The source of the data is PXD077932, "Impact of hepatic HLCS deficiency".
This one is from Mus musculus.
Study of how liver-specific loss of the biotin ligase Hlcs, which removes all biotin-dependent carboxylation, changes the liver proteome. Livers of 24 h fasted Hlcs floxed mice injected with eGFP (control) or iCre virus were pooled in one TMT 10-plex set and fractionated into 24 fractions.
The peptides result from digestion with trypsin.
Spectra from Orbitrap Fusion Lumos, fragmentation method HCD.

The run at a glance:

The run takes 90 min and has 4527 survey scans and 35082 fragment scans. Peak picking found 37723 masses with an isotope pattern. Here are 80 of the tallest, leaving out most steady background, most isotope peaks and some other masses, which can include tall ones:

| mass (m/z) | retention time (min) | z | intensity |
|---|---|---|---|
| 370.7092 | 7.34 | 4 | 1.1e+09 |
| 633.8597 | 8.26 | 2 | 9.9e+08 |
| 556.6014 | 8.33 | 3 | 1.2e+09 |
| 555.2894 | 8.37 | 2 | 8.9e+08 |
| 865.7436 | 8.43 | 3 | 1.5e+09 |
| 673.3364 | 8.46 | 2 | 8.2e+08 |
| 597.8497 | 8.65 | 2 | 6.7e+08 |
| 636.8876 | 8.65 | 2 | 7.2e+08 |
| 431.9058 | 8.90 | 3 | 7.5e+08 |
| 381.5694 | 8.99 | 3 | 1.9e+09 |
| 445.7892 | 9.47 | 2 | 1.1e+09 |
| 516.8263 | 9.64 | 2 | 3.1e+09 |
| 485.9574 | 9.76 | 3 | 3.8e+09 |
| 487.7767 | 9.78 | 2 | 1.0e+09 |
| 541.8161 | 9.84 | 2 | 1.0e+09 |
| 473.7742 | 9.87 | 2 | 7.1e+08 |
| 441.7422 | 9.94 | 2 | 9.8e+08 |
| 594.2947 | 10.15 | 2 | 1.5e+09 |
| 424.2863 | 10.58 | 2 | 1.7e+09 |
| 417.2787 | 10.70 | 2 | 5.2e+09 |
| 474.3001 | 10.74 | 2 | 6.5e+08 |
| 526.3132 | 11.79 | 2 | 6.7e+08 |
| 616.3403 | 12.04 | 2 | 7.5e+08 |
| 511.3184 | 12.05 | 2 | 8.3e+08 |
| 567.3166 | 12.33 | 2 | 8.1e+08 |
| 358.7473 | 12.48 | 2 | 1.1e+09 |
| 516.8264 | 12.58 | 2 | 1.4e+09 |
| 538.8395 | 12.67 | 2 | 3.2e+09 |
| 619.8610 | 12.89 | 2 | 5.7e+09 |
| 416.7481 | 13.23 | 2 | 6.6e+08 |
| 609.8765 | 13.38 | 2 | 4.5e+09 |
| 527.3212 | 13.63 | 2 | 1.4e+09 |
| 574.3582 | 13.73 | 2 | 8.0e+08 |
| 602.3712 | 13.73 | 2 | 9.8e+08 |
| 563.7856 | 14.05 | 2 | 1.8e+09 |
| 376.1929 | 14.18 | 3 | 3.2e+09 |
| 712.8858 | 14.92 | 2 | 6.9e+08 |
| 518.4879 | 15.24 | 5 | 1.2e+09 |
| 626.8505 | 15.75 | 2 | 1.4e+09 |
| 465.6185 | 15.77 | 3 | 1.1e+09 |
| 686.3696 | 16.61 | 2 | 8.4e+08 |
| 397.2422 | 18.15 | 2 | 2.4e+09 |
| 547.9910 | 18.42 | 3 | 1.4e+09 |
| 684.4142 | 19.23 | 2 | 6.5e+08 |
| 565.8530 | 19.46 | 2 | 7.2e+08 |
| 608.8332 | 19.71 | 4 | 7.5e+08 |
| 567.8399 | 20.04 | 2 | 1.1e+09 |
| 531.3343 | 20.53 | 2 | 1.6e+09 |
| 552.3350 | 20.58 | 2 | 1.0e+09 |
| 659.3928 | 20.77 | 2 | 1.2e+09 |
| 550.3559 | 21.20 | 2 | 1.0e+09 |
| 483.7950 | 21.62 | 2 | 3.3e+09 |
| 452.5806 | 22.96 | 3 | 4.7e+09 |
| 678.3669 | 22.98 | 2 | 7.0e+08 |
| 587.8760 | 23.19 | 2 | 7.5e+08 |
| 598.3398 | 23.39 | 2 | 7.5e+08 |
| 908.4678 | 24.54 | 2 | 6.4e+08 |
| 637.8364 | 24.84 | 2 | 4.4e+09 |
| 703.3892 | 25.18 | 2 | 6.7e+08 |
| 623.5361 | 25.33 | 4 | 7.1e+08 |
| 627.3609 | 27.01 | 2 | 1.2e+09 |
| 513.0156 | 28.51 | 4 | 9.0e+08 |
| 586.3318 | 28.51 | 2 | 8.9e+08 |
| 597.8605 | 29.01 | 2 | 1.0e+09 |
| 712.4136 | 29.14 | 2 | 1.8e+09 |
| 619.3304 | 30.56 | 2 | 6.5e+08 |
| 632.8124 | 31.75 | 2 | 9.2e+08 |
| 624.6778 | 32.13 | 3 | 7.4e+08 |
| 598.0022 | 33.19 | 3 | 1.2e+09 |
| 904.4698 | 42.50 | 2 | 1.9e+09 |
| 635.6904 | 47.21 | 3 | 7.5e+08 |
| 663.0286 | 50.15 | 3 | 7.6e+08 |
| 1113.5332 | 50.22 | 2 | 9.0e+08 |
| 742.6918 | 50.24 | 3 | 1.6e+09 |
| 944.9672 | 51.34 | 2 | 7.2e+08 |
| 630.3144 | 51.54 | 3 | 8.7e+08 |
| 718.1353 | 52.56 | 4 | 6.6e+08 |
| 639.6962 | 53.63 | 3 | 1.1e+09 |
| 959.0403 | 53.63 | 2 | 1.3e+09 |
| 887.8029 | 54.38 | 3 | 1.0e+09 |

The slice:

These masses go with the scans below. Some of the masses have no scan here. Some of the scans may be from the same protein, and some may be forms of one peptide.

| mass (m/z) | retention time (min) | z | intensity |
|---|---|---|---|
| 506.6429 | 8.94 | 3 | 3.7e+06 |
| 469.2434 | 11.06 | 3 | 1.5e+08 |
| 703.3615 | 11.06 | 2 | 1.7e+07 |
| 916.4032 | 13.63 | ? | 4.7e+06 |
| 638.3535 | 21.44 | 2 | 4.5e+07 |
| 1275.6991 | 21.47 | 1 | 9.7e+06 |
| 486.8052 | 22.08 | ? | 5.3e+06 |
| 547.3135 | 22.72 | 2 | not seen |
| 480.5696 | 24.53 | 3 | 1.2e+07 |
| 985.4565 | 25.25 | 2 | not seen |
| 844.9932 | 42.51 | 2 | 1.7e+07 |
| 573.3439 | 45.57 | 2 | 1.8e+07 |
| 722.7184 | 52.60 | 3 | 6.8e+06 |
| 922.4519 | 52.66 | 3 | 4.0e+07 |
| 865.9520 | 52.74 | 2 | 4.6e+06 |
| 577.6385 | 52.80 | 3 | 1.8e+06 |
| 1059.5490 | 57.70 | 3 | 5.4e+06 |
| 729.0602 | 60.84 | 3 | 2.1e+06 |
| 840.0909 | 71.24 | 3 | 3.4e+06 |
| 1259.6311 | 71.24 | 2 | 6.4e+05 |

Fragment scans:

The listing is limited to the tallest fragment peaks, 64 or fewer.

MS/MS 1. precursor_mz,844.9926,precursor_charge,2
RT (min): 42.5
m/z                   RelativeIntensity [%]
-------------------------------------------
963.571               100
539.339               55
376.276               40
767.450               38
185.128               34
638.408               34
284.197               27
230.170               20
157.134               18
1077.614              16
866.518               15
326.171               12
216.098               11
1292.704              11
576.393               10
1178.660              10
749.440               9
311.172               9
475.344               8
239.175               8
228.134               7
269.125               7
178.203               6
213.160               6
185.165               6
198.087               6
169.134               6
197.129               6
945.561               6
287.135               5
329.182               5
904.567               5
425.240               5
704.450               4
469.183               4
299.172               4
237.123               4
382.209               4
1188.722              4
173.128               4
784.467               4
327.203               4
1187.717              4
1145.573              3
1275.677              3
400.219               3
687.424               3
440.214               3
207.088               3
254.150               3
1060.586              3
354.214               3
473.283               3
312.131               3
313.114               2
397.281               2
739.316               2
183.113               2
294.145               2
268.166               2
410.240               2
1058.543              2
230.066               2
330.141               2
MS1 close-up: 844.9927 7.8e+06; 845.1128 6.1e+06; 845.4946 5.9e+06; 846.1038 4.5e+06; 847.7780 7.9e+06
Leading candidate: ALVINTNPVEVYK[+229.1629] (confidence 99%)
Interpreted peaks: 157.134 -> a2, 169.134 -> internal PV-CO, 185.128 -> b2, 185.165 -> internal LV-CO, 197.129 -> internal PV, 198.087 -> internal NT-H2O, 213.160 -> internal LV, 216.098 -> internal NT, 228.134 -> internal IN, 230.170 -> tag ion, 284.197 -> b3, 311.172 -> internal NPV, 312.131 -> internal NTN-H2O, 326.171 -> internal PVE, 327.203 -> internal VIN, 329.182 -> internal INT, 330.141 -> internal NTN, 376.276 -> y1, 397.281 -> b4, 425.240 -> internal PVEV, 440.214 -> internal NPVE, 473.283 -> y6-H2O²⁺, 539.339 -> y2, 638.408 -> y3, 749.440 -> y4-H2O, 767.450 -> y4, 866.518 -> y5, 945.561 -> y6-H2O, 963.571 -> y6, 1060.586 -> y7-NH3, 1077.614 -> y7, 1178.660 -> y8, 1275.677 -> y9-NH3, 1292.704 -> y9

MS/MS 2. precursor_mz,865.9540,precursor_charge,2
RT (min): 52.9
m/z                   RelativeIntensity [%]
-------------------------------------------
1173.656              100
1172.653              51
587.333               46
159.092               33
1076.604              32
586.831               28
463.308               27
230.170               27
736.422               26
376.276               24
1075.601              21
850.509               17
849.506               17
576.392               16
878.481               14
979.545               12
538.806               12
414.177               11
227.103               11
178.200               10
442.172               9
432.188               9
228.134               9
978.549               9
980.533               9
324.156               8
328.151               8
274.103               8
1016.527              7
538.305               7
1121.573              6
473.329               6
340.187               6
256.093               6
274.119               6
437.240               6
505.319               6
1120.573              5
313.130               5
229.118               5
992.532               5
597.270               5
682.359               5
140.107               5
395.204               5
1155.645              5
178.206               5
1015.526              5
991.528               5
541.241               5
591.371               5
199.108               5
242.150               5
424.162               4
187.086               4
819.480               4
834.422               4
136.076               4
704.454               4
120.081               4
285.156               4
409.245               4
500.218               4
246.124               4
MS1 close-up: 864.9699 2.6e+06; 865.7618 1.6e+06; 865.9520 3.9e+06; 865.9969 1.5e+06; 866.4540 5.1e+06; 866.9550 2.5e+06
Leading candidate: EGSWVPPELC[+57.0215]LSK[+229.1629] (confidence 99%)
Interpreted peaks: 159.092 -> imm. W, 230.170 -> tag ion, 256.093 -> b3-H2O, 274.103 -> b3, 324.156 -> internal PPE, 340.187 -> internal PEL, 376.276 -> y1, 437.240 -> internal PPEL, 442.172 -> b4-H2O, 463.308 -> y2, 500.218 -> internal PELC[+57.0215], 538.305 -> y7²⁺, 541.241 -> b5-H2O, 576.392 -> y3, 586.831 -> y8²⁺, 597.270 -> internal PPELC[+57.0215], 736.422 -> y4, 849.506 -> y5, 850.509 -> y5+i, 978.549 -> y6, 1075.601 -> y7, 1172.653 -> y8

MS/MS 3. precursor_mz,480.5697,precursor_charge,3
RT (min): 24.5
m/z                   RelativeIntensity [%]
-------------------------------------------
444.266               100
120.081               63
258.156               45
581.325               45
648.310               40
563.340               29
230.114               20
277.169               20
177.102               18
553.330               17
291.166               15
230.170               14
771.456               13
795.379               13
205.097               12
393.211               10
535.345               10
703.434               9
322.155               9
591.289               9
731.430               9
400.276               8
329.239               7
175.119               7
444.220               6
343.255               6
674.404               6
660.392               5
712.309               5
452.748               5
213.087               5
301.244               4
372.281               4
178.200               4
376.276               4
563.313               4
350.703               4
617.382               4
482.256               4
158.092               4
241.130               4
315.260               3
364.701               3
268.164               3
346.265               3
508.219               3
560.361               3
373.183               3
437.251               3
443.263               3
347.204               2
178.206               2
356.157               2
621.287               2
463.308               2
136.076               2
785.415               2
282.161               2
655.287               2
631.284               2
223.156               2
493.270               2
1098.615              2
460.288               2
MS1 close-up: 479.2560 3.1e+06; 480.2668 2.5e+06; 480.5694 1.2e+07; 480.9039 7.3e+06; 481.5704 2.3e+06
Leading candidate: [+229.1629]-VDHFGFADM[+15.9949]R (confidence 99%)
Interpreted peaks: 120.081 -> imm. F, 158.092 -> y1-NH3, 175.119 -> y1, 177.102 -> internal FG-CO, 205.097 -> internal FG, 230.170 -> tag ion, 258.156 -> y2-CH4SO, 282.161 -> b3-H2O²⁺, 291.166 -> b3²⁺, 301.244 -> a1, 322.155 -> y2, 329.239 -> b1, 364.701 -> b4²⁺, 373.183 -> y3-CH4SO, 393.211 -> b5²⁺, 444.220 -> y4-CH4SO, 444.266 -> b2, 508.219 -> y4, 553.330 -> a3, 563.313 -> b3-H2O, 581.325 -> b3, 591.289 -> y5-CH4SO, 648.310 -> y6-CH4SO, 655.287 -> y5, 712.309 -> y6, 785.415 -> b5, 795.379 -> y7-CH4SO

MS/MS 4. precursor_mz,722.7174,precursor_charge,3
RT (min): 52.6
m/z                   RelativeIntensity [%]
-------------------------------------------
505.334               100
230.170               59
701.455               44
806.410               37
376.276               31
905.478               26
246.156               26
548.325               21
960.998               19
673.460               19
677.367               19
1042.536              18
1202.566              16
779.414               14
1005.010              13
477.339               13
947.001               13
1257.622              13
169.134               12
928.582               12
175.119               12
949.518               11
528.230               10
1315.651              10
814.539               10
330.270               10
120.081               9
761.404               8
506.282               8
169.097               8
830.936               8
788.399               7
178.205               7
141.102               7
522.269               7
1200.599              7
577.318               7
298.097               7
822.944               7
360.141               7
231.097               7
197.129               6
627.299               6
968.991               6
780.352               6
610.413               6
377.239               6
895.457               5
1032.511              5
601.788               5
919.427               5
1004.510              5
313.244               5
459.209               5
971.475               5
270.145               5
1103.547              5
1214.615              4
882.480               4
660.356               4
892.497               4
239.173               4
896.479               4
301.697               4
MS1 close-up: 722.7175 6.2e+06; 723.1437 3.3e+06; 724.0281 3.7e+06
Leading candidate: [+229.1629]-FEATTLGPALREEFEAR (confidence 99%)
Interpreted peaks: 120.081 -> imm. F, 175.119 -> y1, 230.170 -> tag ion, 246.156 -> y2, 377.239 -> b1, 506.282 -> b2, 522.269 -> y4, 577.318 -> b3, 660.356 -> b4-H2O, 761.404 -> b5-H2O, 779.414 -> b5, 780.352 -> y6, 822.944 -> b13²⁺, 830.936 -> y15²⁺, 892.497 -> b6, 895.457 -> y16²⁺, 896.479 -> b14²⁺, 919.427 -> y7-NH3, 949.518 -> b7, 960.998 -> b15²⁺, 1032.511 -> y8-NH3, 1103.547 -> y9-NH3, 1200.599 -> y10-NH3, 1257.622 -> y11-NH3

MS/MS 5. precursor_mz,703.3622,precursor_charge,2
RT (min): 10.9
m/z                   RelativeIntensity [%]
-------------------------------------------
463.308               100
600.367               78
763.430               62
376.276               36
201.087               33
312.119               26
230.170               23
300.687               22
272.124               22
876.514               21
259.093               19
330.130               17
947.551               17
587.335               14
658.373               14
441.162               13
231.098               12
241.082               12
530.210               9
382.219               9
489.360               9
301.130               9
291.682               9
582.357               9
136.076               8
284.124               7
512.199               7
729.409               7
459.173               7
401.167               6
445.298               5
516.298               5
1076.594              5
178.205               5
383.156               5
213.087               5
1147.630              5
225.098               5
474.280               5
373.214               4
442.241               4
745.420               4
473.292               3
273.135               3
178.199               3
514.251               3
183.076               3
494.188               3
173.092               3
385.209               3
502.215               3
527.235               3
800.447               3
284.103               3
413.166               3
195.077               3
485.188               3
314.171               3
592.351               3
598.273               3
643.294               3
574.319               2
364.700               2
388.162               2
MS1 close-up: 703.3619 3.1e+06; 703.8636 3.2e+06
Leading candidate: EEAEALYHSK[+229.1629] (confidence 99%)
Interpreted peaks: 136.076 -> imm. Y, 173.092 -> internal EA-CO, 183.076 -> internal EA-H2O, 201.087 -> internal EA, 225.098 -> internal HS, 230.170 -> tag ion, 231.098 -> a2, 241.082 -> b2-H2O, 259.093 -> b2, 272.124 -> internal AEA, 273.135 -> internal YH-CO, 301.130 -> internal YH, 312.119 -> b3-H2O, 314.171 -> internal EAL, 330.130 -> b3, 376.276 -> y1, 385.209 -> internal AEAL, 388.162 -> internal YHS, 401.167 -> internal EAEA, 441.162 -> b4-H2O, 445.298 -> y2-H2O, 459.173 -> b4, 463.308 -> y2, 474.280 -> y6²⁺, 502.215 -> a5, 512.199 -> b5-H2O, 530.210 -> b5, 574.319 -> y8²⁺, 582.357 -> y3-H2O, 600.367 -> y3, 643.294 -> b6, 745.420 -> y4-H2O, 763.430 -> y4, 876.514 -> y5, 947.551 -> y6, 1076.594 -> y7, 1147.630 -> y8

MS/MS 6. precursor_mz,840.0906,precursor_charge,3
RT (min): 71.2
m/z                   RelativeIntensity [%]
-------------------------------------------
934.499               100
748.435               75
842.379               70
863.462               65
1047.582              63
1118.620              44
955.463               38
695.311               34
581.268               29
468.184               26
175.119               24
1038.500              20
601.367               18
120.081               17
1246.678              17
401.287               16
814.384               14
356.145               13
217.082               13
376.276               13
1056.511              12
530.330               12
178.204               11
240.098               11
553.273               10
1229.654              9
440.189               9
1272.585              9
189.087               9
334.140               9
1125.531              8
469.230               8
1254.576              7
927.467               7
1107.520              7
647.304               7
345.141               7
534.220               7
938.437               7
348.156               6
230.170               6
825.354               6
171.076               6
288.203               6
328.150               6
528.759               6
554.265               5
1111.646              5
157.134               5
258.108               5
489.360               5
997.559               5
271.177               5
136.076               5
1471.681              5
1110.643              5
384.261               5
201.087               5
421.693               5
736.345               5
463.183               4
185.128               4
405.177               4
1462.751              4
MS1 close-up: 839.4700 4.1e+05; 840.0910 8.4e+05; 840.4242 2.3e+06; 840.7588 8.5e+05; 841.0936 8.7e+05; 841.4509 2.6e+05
Leading candidate: DSQHLNFLTSEQALADFAELIR (confidence 99%)
Interpreted peaks: 120.081 -> imm. F, 157.134 -> internal AL-CO, 171.076 -> internal TS-H2O, 175.119 -> y1, 185.128 -> internal AL, 189.087 -> internal TS, 201.087 -> internal AE, 217.082 -> internal SE, 240.098 -> internal EQ-H2O, 258.108 -> internal EQ, 271.177 -> y2-NH3, 288.203 -> y2, 334.140 -> internal ADF, 345.141 -> internal SEQ, 348.156 -> b6²⁺, 384.261 -> y3-NH3, 401.287 -> y3, 405.177 -> internal ADFA, 421.693 -> b7²⁺, 440.189 -> a4, 463.183 -> internal DFAE, 468.184 -> b4, 469.230 -> b8-H2O²⁺, 528.759 -> b9²⁺, 530.330 -> y4, 553.273 -> a5, 581.268 -> b5, 601.367 -> y5, 695.311 -> b6, 736.345 -> b13²⁺, 748.435 -> y6, 814.384 -> a7, 825.354 -> b7-NH3, 842.379 -> b7, 863.462 -> y7, 927.467 -> a8, 934.499 -> y8, 938.437 -> b8-NH3, 955.463 -> b8, 1038.500 -> b9-H2O, 1047.582 -> y9, 1056.511 -> b9, 1107.520 -> b20-NH3²⁺, 1118.620 -> y10, 1125.531 -> b10-H2O, 1229.654 -> y11-NH3, 1246.678 -> y11, 1254.576 -> b11-H2O, 1272.585 -> b11, 1462.751 -> y13, 1471.681 -> b13

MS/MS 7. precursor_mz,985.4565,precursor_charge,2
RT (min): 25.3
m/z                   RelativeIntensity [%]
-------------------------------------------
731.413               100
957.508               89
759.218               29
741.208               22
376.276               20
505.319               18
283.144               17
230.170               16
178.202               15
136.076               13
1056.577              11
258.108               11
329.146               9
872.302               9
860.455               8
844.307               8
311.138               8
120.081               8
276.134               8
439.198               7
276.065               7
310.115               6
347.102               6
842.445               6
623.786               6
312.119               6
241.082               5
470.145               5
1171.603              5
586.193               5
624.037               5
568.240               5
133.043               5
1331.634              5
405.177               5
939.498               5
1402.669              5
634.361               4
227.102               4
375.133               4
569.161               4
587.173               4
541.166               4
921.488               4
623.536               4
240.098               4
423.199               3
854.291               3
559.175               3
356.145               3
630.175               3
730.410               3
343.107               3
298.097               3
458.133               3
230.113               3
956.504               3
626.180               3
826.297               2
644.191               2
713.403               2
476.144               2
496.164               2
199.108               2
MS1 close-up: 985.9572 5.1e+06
Leading candidate: YFQEAC[+57.0215]DVPEPEEK[+229.1629] (confidence 99%)
Interpreted peaks: 120.081 -> imm. F, 133.043 -> imm. C(cam), 136.076 -> imm. Y, 199.108 -> internal PE-CO, 227.102 -> internal PE, 230.113 -> internal QE-CO, 230.170 -> tag ion, 240.098 -> internal QE-H2O, 258.108 -> internal QE, 276.065 -> internal C[+57.0215]D, 276.134 -> internal FQ, 283.144 -> a2, 311.138 -> b2, 329.146 -> internal QEA, 347.102 -> internal AC[+57.0215]D, 356.145 -> internal EPE, 375.133 -> internal C[+57.0215]DV, 376.276 -> y1, 405.177 -> internal FQE, 439.198 -> b3, 476.144 -> internal EAC[+57.0215]D, 505.319 -> y2, 568.240 -> b4, 634.361 -> y3, 713.403 -> y4-H2O, 731.413 -> y4, 842.445 -> y5-H2O, 860.455 -> y5, 939.498 -> y6-H2O, 957.508 -> y6, 1056.577 -> y7, 1171.603 -> y8, 1331.634 -> y9, 1402.669 -> y10

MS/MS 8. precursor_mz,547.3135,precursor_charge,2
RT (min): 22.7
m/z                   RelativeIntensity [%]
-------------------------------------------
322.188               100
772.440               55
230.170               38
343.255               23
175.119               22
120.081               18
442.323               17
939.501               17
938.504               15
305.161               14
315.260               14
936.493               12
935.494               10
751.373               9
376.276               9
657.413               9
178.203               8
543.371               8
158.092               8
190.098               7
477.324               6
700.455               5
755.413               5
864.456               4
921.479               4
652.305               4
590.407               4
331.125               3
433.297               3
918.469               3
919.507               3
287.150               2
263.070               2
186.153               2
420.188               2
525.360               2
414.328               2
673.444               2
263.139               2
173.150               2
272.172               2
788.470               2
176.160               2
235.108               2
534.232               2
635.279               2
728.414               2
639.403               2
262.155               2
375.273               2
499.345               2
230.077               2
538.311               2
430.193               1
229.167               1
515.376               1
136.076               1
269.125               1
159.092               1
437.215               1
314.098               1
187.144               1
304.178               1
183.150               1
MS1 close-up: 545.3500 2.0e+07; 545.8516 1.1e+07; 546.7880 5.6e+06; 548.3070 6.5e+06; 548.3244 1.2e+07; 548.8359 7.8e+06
Leading candidate: [+229.1629]-IVTNDFR (confidence 99%)
Interpreted peaks: 120.081 -> imm. F, 158.092 -> y1-NH3, 175.119 -> y1, 230.077 -> internal ND, 230.170 -> tag ion, 304.178 -> y2-H2O, 305.161 -> y2-NH3, 315.260 -> a1, 322.188 -> y2, 331.125 -> internal TND, 343.255 -> b1, 414.328 -> a2, 420.188 -> y3-NH3, 430.193 -> internal VTND, 437.215 -> y3, 442.323 -> b2, 515.376 -> a3, 525.360 -> b3-H2O, 534.232 -> y4-NH3, 538.311 -> precursor-H2O²⁺, 543.371 -> b3, 635.279 -> y5-NH3, 639.403 -> b4-H2O, 652.305 -> y5, 657.413 -> b4, 751.373 -> y6, 755.413 -> b5-NH3, 772.440 -> b5, 919.507 -> b6

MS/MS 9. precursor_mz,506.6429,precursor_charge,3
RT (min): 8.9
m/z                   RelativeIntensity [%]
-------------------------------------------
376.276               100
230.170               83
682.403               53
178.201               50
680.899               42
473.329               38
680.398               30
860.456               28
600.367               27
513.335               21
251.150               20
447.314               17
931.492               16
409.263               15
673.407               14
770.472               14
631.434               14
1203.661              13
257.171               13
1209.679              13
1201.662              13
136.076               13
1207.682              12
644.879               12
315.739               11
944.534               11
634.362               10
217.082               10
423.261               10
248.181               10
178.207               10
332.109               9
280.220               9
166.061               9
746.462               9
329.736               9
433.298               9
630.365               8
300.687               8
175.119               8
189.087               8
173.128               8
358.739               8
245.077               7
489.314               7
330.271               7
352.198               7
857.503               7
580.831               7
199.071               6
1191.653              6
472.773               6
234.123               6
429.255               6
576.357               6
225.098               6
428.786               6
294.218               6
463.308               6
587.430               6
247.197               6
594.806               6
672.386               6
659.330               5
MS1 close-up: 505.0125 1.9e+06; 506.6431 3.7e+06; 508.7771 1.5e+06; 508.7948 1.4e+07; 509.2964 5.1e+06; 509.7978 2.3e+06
Leading candidate: no confident match

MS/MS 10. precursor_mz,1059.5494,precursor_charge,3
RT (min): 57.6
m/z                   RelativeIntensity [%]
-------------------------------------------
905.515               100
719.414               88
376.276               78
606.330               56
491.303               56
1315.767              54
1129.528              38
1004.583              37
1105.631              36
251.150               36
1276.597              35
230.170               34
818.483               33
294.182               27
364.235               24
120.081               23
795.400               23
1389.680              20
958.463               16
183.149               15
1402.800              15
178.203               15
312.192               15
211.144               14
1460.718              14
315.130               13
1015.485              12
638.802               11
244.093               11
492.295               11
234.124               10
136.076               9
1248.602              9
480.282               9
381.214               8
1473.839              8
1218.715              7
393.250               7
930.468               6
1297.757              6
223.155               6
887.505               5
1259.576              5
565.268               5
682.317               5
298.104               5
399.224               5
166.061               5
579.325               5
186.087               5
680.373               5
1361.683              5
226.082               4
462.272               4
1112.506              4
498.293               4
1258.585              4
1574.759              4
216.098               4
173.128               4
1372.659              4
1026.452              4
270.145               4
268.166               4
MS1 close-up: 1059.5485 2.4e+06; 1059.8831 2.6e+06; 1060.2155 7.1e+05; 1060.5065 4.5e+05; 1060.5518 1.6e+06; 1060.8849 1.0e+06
Leading candidate: LHLQSTDYGNFLANEASPLTVSVIDDK[+229.1629] (confidence 99%)
Interpreted peaks: 120.081 -> imm. F, 136.076 -> imm. Y, 183.149 -> internal PL-CO, 186.087 -> internal AN, 211.144 -> internal PL, 216.098 -> internal QS, 223.155 -> a2, 226.082 -> internal NE-H2O, 230.170 -> tag ion, 244.093 -> internal NE, 251.150 -> b2, 294.182 -> internal PLT-H2O, 312.192 -> internal PLT, 315.130 -> internal ANE, 364.235 -> b3, 376.276 -> y1, 399.224 -> internal SPLT, 491.303 -> y2, 492.295 -> b4, 498.293 -> internal PLTVS, 565.268 -> b10²⁺, 579.325 -> b5, 606.330 -> y3, 638.802 -> b11²⁺, 680.373 -> b6, 719.414 -> y4, 795.400 -> b7, 818.483 -> y5, 887.505 -> y6-H2O, 905.515 -> y6, 930.468 -> a8, 958.463 -> b8, 1004.583 -> y7, 1015.485 -> b9, 1105.631 -> y8, 1112.506 -> b10-NH3, 1129.528 -> b10, 1218.715 -> y9, 1248.602 -> a11, 1258.585 -> b11-H2O, 1259.576 -> b11-NH3, 1276.597 -> b11, 1297.757 -> y10-H2O, 1315.767 -> y10, 1361.683 -> a12, 1372.659 -> b12-NH3, 1389.680 -> b12, 1402.800 -> y11, 1460.718 -> b13, 1473.839 -> y12, 1574.759 -> b14

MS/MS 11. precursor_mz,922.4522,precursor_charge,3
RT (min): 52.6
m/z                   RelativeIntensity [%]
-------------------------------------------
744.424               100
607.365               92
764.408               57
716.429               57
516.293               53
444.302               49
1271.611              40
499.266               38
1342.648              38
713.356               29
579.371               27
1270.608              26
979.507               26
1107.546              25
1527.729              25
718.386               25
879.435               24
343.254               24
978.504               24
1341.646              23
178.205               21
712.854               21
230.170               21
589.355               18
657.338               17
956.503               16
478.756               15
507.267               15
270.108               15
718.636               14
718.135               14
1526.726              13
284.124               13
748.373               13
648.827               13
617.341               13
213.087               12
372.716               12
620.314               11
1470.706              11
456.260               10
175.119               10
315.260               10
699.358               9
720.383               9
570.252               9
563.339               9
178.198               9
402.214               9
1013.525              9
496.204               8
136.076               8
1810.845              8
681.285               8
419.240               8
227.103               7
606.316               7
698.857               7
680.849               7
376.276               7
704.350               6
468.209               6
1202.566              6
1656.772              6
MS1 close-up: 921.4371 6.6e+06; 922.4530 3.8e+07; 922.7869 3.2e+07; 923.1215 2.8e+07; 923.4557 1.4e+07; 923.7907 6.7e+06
Leading candidate: [+229.1629]-ITYHPDGPEGQAYEVDFTPPFR (confidence 99%)
Interpreted peaks: 136.076 -> imm. Y, 175.119 -> y1, 213.087 -> internal PD, 227.103 -> internal PE, 230.170 -> tag ion, 270.108 -> internal PDG, 284.124 -> internal GPE, 315.260 -> a1, 343.254 -> b1, 372.716 -> b4²⁺, 402.214 -> y3-NH3, 419.240 -> y3, 444.302 -> b2, 478.756 -> b6²⁺, 496.204 -> internal PDGPE, 499.266 -> y4-NH3, 507.267 -> b7²⁺, 516.293 -> y4, 579.371 -> a3, 589.355 -> b3-H2O, 607.365 -> b3, 617.341 -> y5, 620.314 -> b9²⁺, 648.827 -> b10²⁺, 712.854 -> b11²⁺, 713.356 -> b11²⁺+i, 716.429 -> a4, 744.424 -> b4, 748.373 -> b12²⁺, 764.408 -> y6, 879.435 -> y7, 956.503 -> b6, 978.504 -> y8, 979.507 -> y8+i, 1013.525 -> b7, 1107.546 -> y9, 1270.608 -> y10, 1271.611 -> y10+i, 1341.646 -> y11, 1526.726 -> y13, 1527.729 -> y13+i

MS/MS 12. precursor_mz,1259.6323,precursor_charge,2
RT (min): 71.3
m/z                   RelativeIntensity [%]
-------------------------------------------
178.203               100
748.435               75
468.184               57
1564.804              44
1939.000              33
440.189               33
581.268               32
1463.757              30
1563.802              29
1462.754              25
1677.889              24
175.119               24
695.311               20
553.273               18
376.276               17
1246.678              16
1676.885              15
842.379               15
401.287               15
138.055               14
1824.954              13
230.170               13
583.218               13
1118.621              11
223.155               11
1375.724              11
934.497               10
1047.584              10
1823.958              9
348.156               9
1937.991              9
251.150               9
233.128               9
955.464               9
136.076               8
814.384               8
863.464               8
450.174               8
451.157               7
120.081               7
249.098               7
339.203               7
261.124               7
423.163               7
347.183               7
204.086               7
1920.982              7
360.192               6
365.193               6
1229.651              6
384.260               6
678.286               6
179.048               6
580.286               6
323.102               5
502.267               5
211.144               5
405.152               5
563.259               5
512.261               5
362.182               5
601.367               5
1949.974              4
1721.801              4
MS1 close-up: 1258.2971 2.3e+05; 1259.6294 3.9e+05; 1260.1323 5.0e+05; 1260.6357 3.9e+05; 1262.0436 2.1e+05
The same neutral mass as scan 6, in a different charge state and at about the same time. The peaks in common include scan 6's y5, y6, y7, y8, y9, y10, y11 and y13.
Leading candidate: DSQHLNFLTSEQALADFAELIR (confidence 99%)
Interpreted peaks: 120.081 -> imm. F, 175.119 -> y1, 223.155 -> internal HL-CO, 251.150 -> internal HL, 348.156 -> internal FAE, 365.193 -> internal HLN, 384.260 -> y3-NH3, 401.287 -> y3, 440.189 -> a4, 450.174 -> b4-H2O, 451.157 -> b4-NH3, 468.184 -> b4, 512.261 -> internal HLNF, 553.273 -> a5, 563.259 -> b5-H2O, 581.268 -> b5, 601.367 -> y5, 678.286 -> b6-NH3, 695.311 -> b6, 748.435 -> y6, 814.384 -> a7, 842.379 -> b7, 863.464 -> y7, 934.497 -> y8, 955.464 -> b8, 1047.584 -> y9, 1118.621 -> y10, 1229.651 -> y11-NH3, 1246.678 -> y11, 1375.724 -> y12, 1462.754 -> y13, 1463.757 -> y13+i, 1563.802 -> y14, 1564.804 -> y14+i, 1676.885 -> y15, 1677.889 -> y15+i, 1823.958 -> y16, 1824.954 -> y16+i, 1920.982 -> y17-NH3, 1937.991 -> y17

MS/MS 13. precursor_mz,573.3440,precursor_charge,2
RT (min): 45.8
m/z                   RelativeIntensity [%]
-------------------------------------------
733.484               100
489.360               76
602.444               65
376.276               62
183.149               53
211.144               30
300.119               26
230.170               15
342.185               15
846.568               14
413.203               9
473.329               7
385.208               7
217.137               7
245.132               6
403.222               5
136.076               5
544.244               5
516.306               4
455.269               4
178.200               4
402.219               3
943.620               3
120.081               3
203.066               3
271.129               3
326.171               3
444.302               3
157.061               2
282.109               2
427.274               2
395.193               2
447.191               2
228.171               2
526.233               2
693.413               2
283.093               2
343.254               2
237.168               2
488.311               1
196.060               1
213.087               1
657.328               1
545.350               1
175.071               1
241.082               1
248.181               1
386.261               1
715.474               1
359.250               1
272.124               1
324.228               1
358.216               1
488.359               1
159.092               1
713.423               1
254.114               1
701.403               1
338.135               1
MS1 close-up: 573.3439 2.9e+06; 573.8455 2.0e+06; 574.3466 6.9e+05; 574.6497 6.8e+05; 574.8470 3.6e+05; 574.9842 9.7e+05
Leading candidate: SDPIMLLK[+229.1629] (confidence 99%)
Interpreted peaks: 175.071 -> a2, 183.149 -> internal PI-CO, 203.066 -> b2, 211.144 -> internal PI, 213.087 -> internal DP, 217.137 -> internal IM-CO, 230.170 -> tag ion, 245.132 -> internal IM, 272.124 -> a3, 282.109 -> b3-H2O, 300.119 -> b3, 326.171 -> internal DPI, 342.185 -> internal PIM, 358.216 -> internal IML, 359.250 -> y1-NH3, 376.276 -> y1, 385.208 -> a4, 395.193 -> b4-H2O, 413.203 -> b4, 455.269 -> internal PIML, 489.360 -> y2, 526.233 -> b5-H2O, 544.244 -> b5, 602.444 -> y3, 657.328 -> b6, 715.474 -> y4-H2O, 733.484 -> y4, 846.568 -> y5, 943.620 -> y6

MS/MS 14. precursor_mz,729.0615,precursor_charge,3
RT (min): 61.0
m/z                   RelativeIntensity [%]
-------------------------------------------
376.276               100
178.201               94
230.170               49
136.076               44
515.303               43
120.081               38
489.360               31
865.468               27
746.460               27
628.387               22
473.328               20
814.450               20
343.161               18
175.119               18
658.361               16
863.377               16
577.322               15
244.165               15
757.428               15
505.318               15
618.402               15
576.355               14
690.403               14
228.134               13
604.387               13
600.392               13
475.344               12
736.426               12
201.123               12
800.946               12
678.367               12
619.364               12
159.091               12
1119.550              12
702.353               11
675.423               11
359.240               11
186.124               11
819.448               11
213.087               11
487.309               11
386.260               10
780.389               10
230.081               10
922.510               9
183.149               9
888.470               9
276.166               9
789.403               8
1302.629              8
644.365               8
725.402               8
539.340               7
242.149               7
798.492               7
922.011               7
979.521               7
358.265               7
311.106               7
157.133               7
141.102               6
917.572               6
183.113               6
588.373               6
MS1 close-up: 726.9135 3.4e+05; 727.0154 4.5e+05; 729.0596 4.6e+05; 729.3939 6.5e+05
Leading candidate: LNDLEEALQQAK[+229.1629]EDLAR (confidence 90%)
Interpreted peaks: 175.119 -> y1, 228.134 -> b2, 230.170 -> tag ion, 343.161 -> b3, 359.240 -> y3, 644.365 -> y9²⁺, 736.426 -> y11²⁺, 800.946 -> y12²⁺, 865.468 -> y13²⁺, 922.011 -> y14²⁺, 922.510 -> y14²⁺+i, 979.521 -> y15²⁺

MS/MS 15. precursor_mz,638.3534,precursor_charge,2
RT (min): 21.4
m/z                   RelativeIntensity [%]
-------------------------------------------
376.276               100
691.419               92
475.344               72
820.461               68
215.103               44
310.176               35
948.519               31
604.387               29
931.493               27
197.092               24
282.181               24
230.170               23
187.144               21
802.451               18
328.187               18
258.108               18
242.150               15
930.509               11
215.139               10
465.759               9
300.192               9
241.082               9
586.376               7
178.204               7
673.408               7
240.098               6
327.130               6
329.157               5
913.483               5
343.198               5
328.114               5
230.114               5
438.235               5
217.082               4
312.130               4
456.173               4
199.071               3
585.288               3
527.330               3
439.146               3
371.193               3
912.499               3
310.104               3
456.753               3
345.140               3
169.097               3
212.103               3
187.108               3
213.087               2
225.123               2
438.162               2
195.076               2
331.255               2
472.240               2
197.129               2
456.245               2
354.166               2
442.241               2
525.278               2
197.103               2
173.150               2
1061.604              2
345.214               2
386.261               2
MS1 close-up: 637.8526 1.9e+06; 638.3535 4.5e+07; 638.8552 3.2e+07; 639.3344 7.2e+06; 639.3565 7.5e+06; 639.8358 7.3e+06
Leading candidate: [+42.0106]-ATLQESEVK[+229.1629] (confidence 99%)
Interpreted peaks: 187.108 -> a2, 187.144 -> internal TL-CO, 197.092 -> b2-H2O, 197.129 -> internal TL-H2O, 199.071 -> internal ES-H2O, 215.103 -> b2, 215.139 -> internal TL, 217.082 -> internal ES, 230.114 -> internal QE-CO, 230.170 -> tag ion, 240.098 -> internal QE-H2O, 242.150 -> internal LQ, 258.108 -> internal QE, 300.192 -> a3, 310.176 -> b3-H2O, 327.130 -> internal QES-H2O, 328.187 -> b3, 343.198 -> internal TLQ, 345.140 -> internal QES, 371.193 -> internal LQE, 376.276 -> y1, 438.235 -> b4-H2O, 456.245 -> b4, 465.759 -> y6-H2O²⁺, 472.240 -> internal TLQE, 475.344 -> y2, 585.288 -> b5, 586.376 -> y3-H2O, 604.387 -> y3, 673.408 -> y4-H2O, 691.419 -> y4, 802.451 -> y5-H2O, 820.461 -> y5, 930.509 -> y6-H2O, 931.493 -> y6-NH3, 948.519 -> y6, 1061.604 -> y7

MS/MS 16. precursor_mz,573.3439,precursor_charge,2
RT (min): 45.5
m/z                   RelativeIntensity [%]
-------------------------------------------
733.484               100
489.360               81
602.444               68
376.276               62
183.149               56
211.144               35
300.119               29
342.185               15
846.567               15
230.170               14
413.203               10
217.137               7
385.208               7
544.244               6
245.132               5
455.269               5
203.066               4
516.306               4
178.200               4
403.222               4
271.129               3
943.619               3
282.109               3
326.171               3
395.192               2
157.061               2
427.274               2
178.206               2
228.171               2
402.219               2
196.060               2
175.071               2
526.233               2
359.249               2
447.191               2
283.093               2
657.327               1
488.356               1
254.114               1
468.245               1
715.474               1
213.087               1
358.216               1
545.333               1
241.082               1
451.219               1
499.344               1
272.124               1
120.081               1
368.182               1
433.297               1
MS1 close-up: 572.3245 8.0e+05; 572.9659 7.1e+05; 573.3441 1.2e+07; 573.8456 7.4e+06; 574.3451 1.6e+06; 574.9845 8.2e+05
The same precursor as scan 13 and at about the same time. Shared peaks include that scan's b5, b6, y1, y2, y3, y4, y5 and y6.
Leading candidate: SDPIMLLK[+229.1629] (confidence 99%)
Interpreted peaks: 175.071 -> a2, 183.149 -> internal PI-CO, 203.066 -> b2, 211.144 -> internal PI, 213.087 -> internal DP, 217.137 -> internal IM-CO, 230.170 -> tag ion, 245.132 -> internal IM, 272.124 -> a3, 282.109 -> b3-H2O, 300.119 -> b3, 326.171 -> internal DPI, 342.185 -> internal PIM, 358.216 -> internal IML, 359.249 -> y1-NH3, 376.276 -> y1, 385.208 -> a4, 395.192 -> b4-H2O, 413.203 -> b4, 455.269 -> internal PIML, 489.360 -> y2, 526.233 -> b5-H2O, 544.244 -> b5, 602.444 -> y3, 657.327 -> b6, 715.474 -> y4-H2O, 733.484 -> y4, 846.567 -> y5, 943.619 -> y6

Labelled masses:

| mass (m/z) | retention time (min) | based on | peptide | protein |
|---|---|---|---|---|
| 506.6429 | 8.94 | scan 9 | unlabelled | - |
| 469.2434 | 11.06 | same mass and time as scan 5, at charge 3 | EEAEALYHSK[+229.1629] | KRT2 of Homo sapiens (or a close relative), a contaminant |
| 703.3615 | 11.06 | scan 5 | EEAEALYHSK[+229.1629] | KRT2 of Homo sapiens (or a close relative), a contaminant |
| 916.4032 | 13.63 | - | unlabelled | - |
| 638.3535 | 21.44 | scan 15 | [+42.0106]-ATLQESEVK[+229.1629] | Kars1 |
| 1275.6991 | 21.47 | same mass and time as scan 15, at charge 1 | [+42.0106]-ATLQESEVK[+229.1629] | Kars1 |
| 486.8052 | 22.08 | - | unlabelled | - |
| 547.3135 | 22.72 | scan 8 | [+229.1629]-IVTNDFR | Prcp |
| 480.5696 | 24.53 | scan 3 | [+229.1629]-VDHFGFADM[+15.9949]R | Prcp |
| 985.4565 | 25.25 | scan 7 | YFQEAC[+57.0215]DVPEPEEK[+229.1629] | Iqgap2 |
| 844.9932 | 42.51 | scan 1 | ALVINTNPVEVYK[+229.1629] | Iqgap2 |
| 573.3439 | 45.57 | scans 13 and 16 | SDPIMLLK[+229.1629] | Pdha1 |
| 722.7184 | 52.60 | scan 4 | [+229.1629]-FEATTLGPALREEFEAR | Iqgap2 |
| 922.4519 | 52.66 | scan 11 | [+229.1629]-ITYHPDGPEGQAYEVDFTPPFR | Kars1 |
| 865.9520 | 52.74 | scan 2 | EGSWVPPELC[+57.0215]LSK[+229.1629] | Iqgap2 |
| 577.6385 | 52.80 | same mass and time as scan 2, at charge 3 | EGSWVPPELC[+57.0215]LSK[+229.1629] | Iqgap2 |
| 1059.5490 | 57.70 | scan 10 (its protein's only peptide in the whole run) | LHLQSTDYGNFLANEASPLTVSVIDDK[+229.1629] | Atp6v0d1 (rests on one peptide) |
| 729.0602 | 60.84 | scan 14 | LNDLEEALQQAK[+229.1629]EDLAR | KRT2 of Homo sapiens (or a close relative), a contaminant |
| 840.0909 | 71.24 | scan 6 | DSQHLNFLTSEQALADFAELIR | Prcp |
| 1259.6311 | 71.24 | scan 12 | DSQHLNFLTSEQALADFAELIR | Prcp |

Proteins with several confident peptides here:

- Scans 1, 2, 4 and 7: 4 peptides of Ras GTPase-activating-like protein IQGAP2 (Iqgap2, Q3UQ44). These scans cover residues 619-631, 667-683, 997-1009 and 1178-1191 of its 1575 residues.
- Scans 3, 6, 8 and 12: 3 peptides of Lysosomal Pro-X carboxypeptidase (Prcp, Q7TMR0). These scans cover residues 55-64, 136-157 and 219-225 of its 491 residues.
- Scans 5 and 14: 2 peptides of Keratin, type II cytoskeletal 2 epidermal (KRT2, P35908, Homo sapiens), a common contaminant. These scans cover residues 365-374 and 442-458 of its 639 residues.
- Scans 11 and 15: 2 peptides of Lysine--tRNA ligase (Kars1, Q99MN1). These scans cover residues 2-10 and 369-390 of its 595 residues.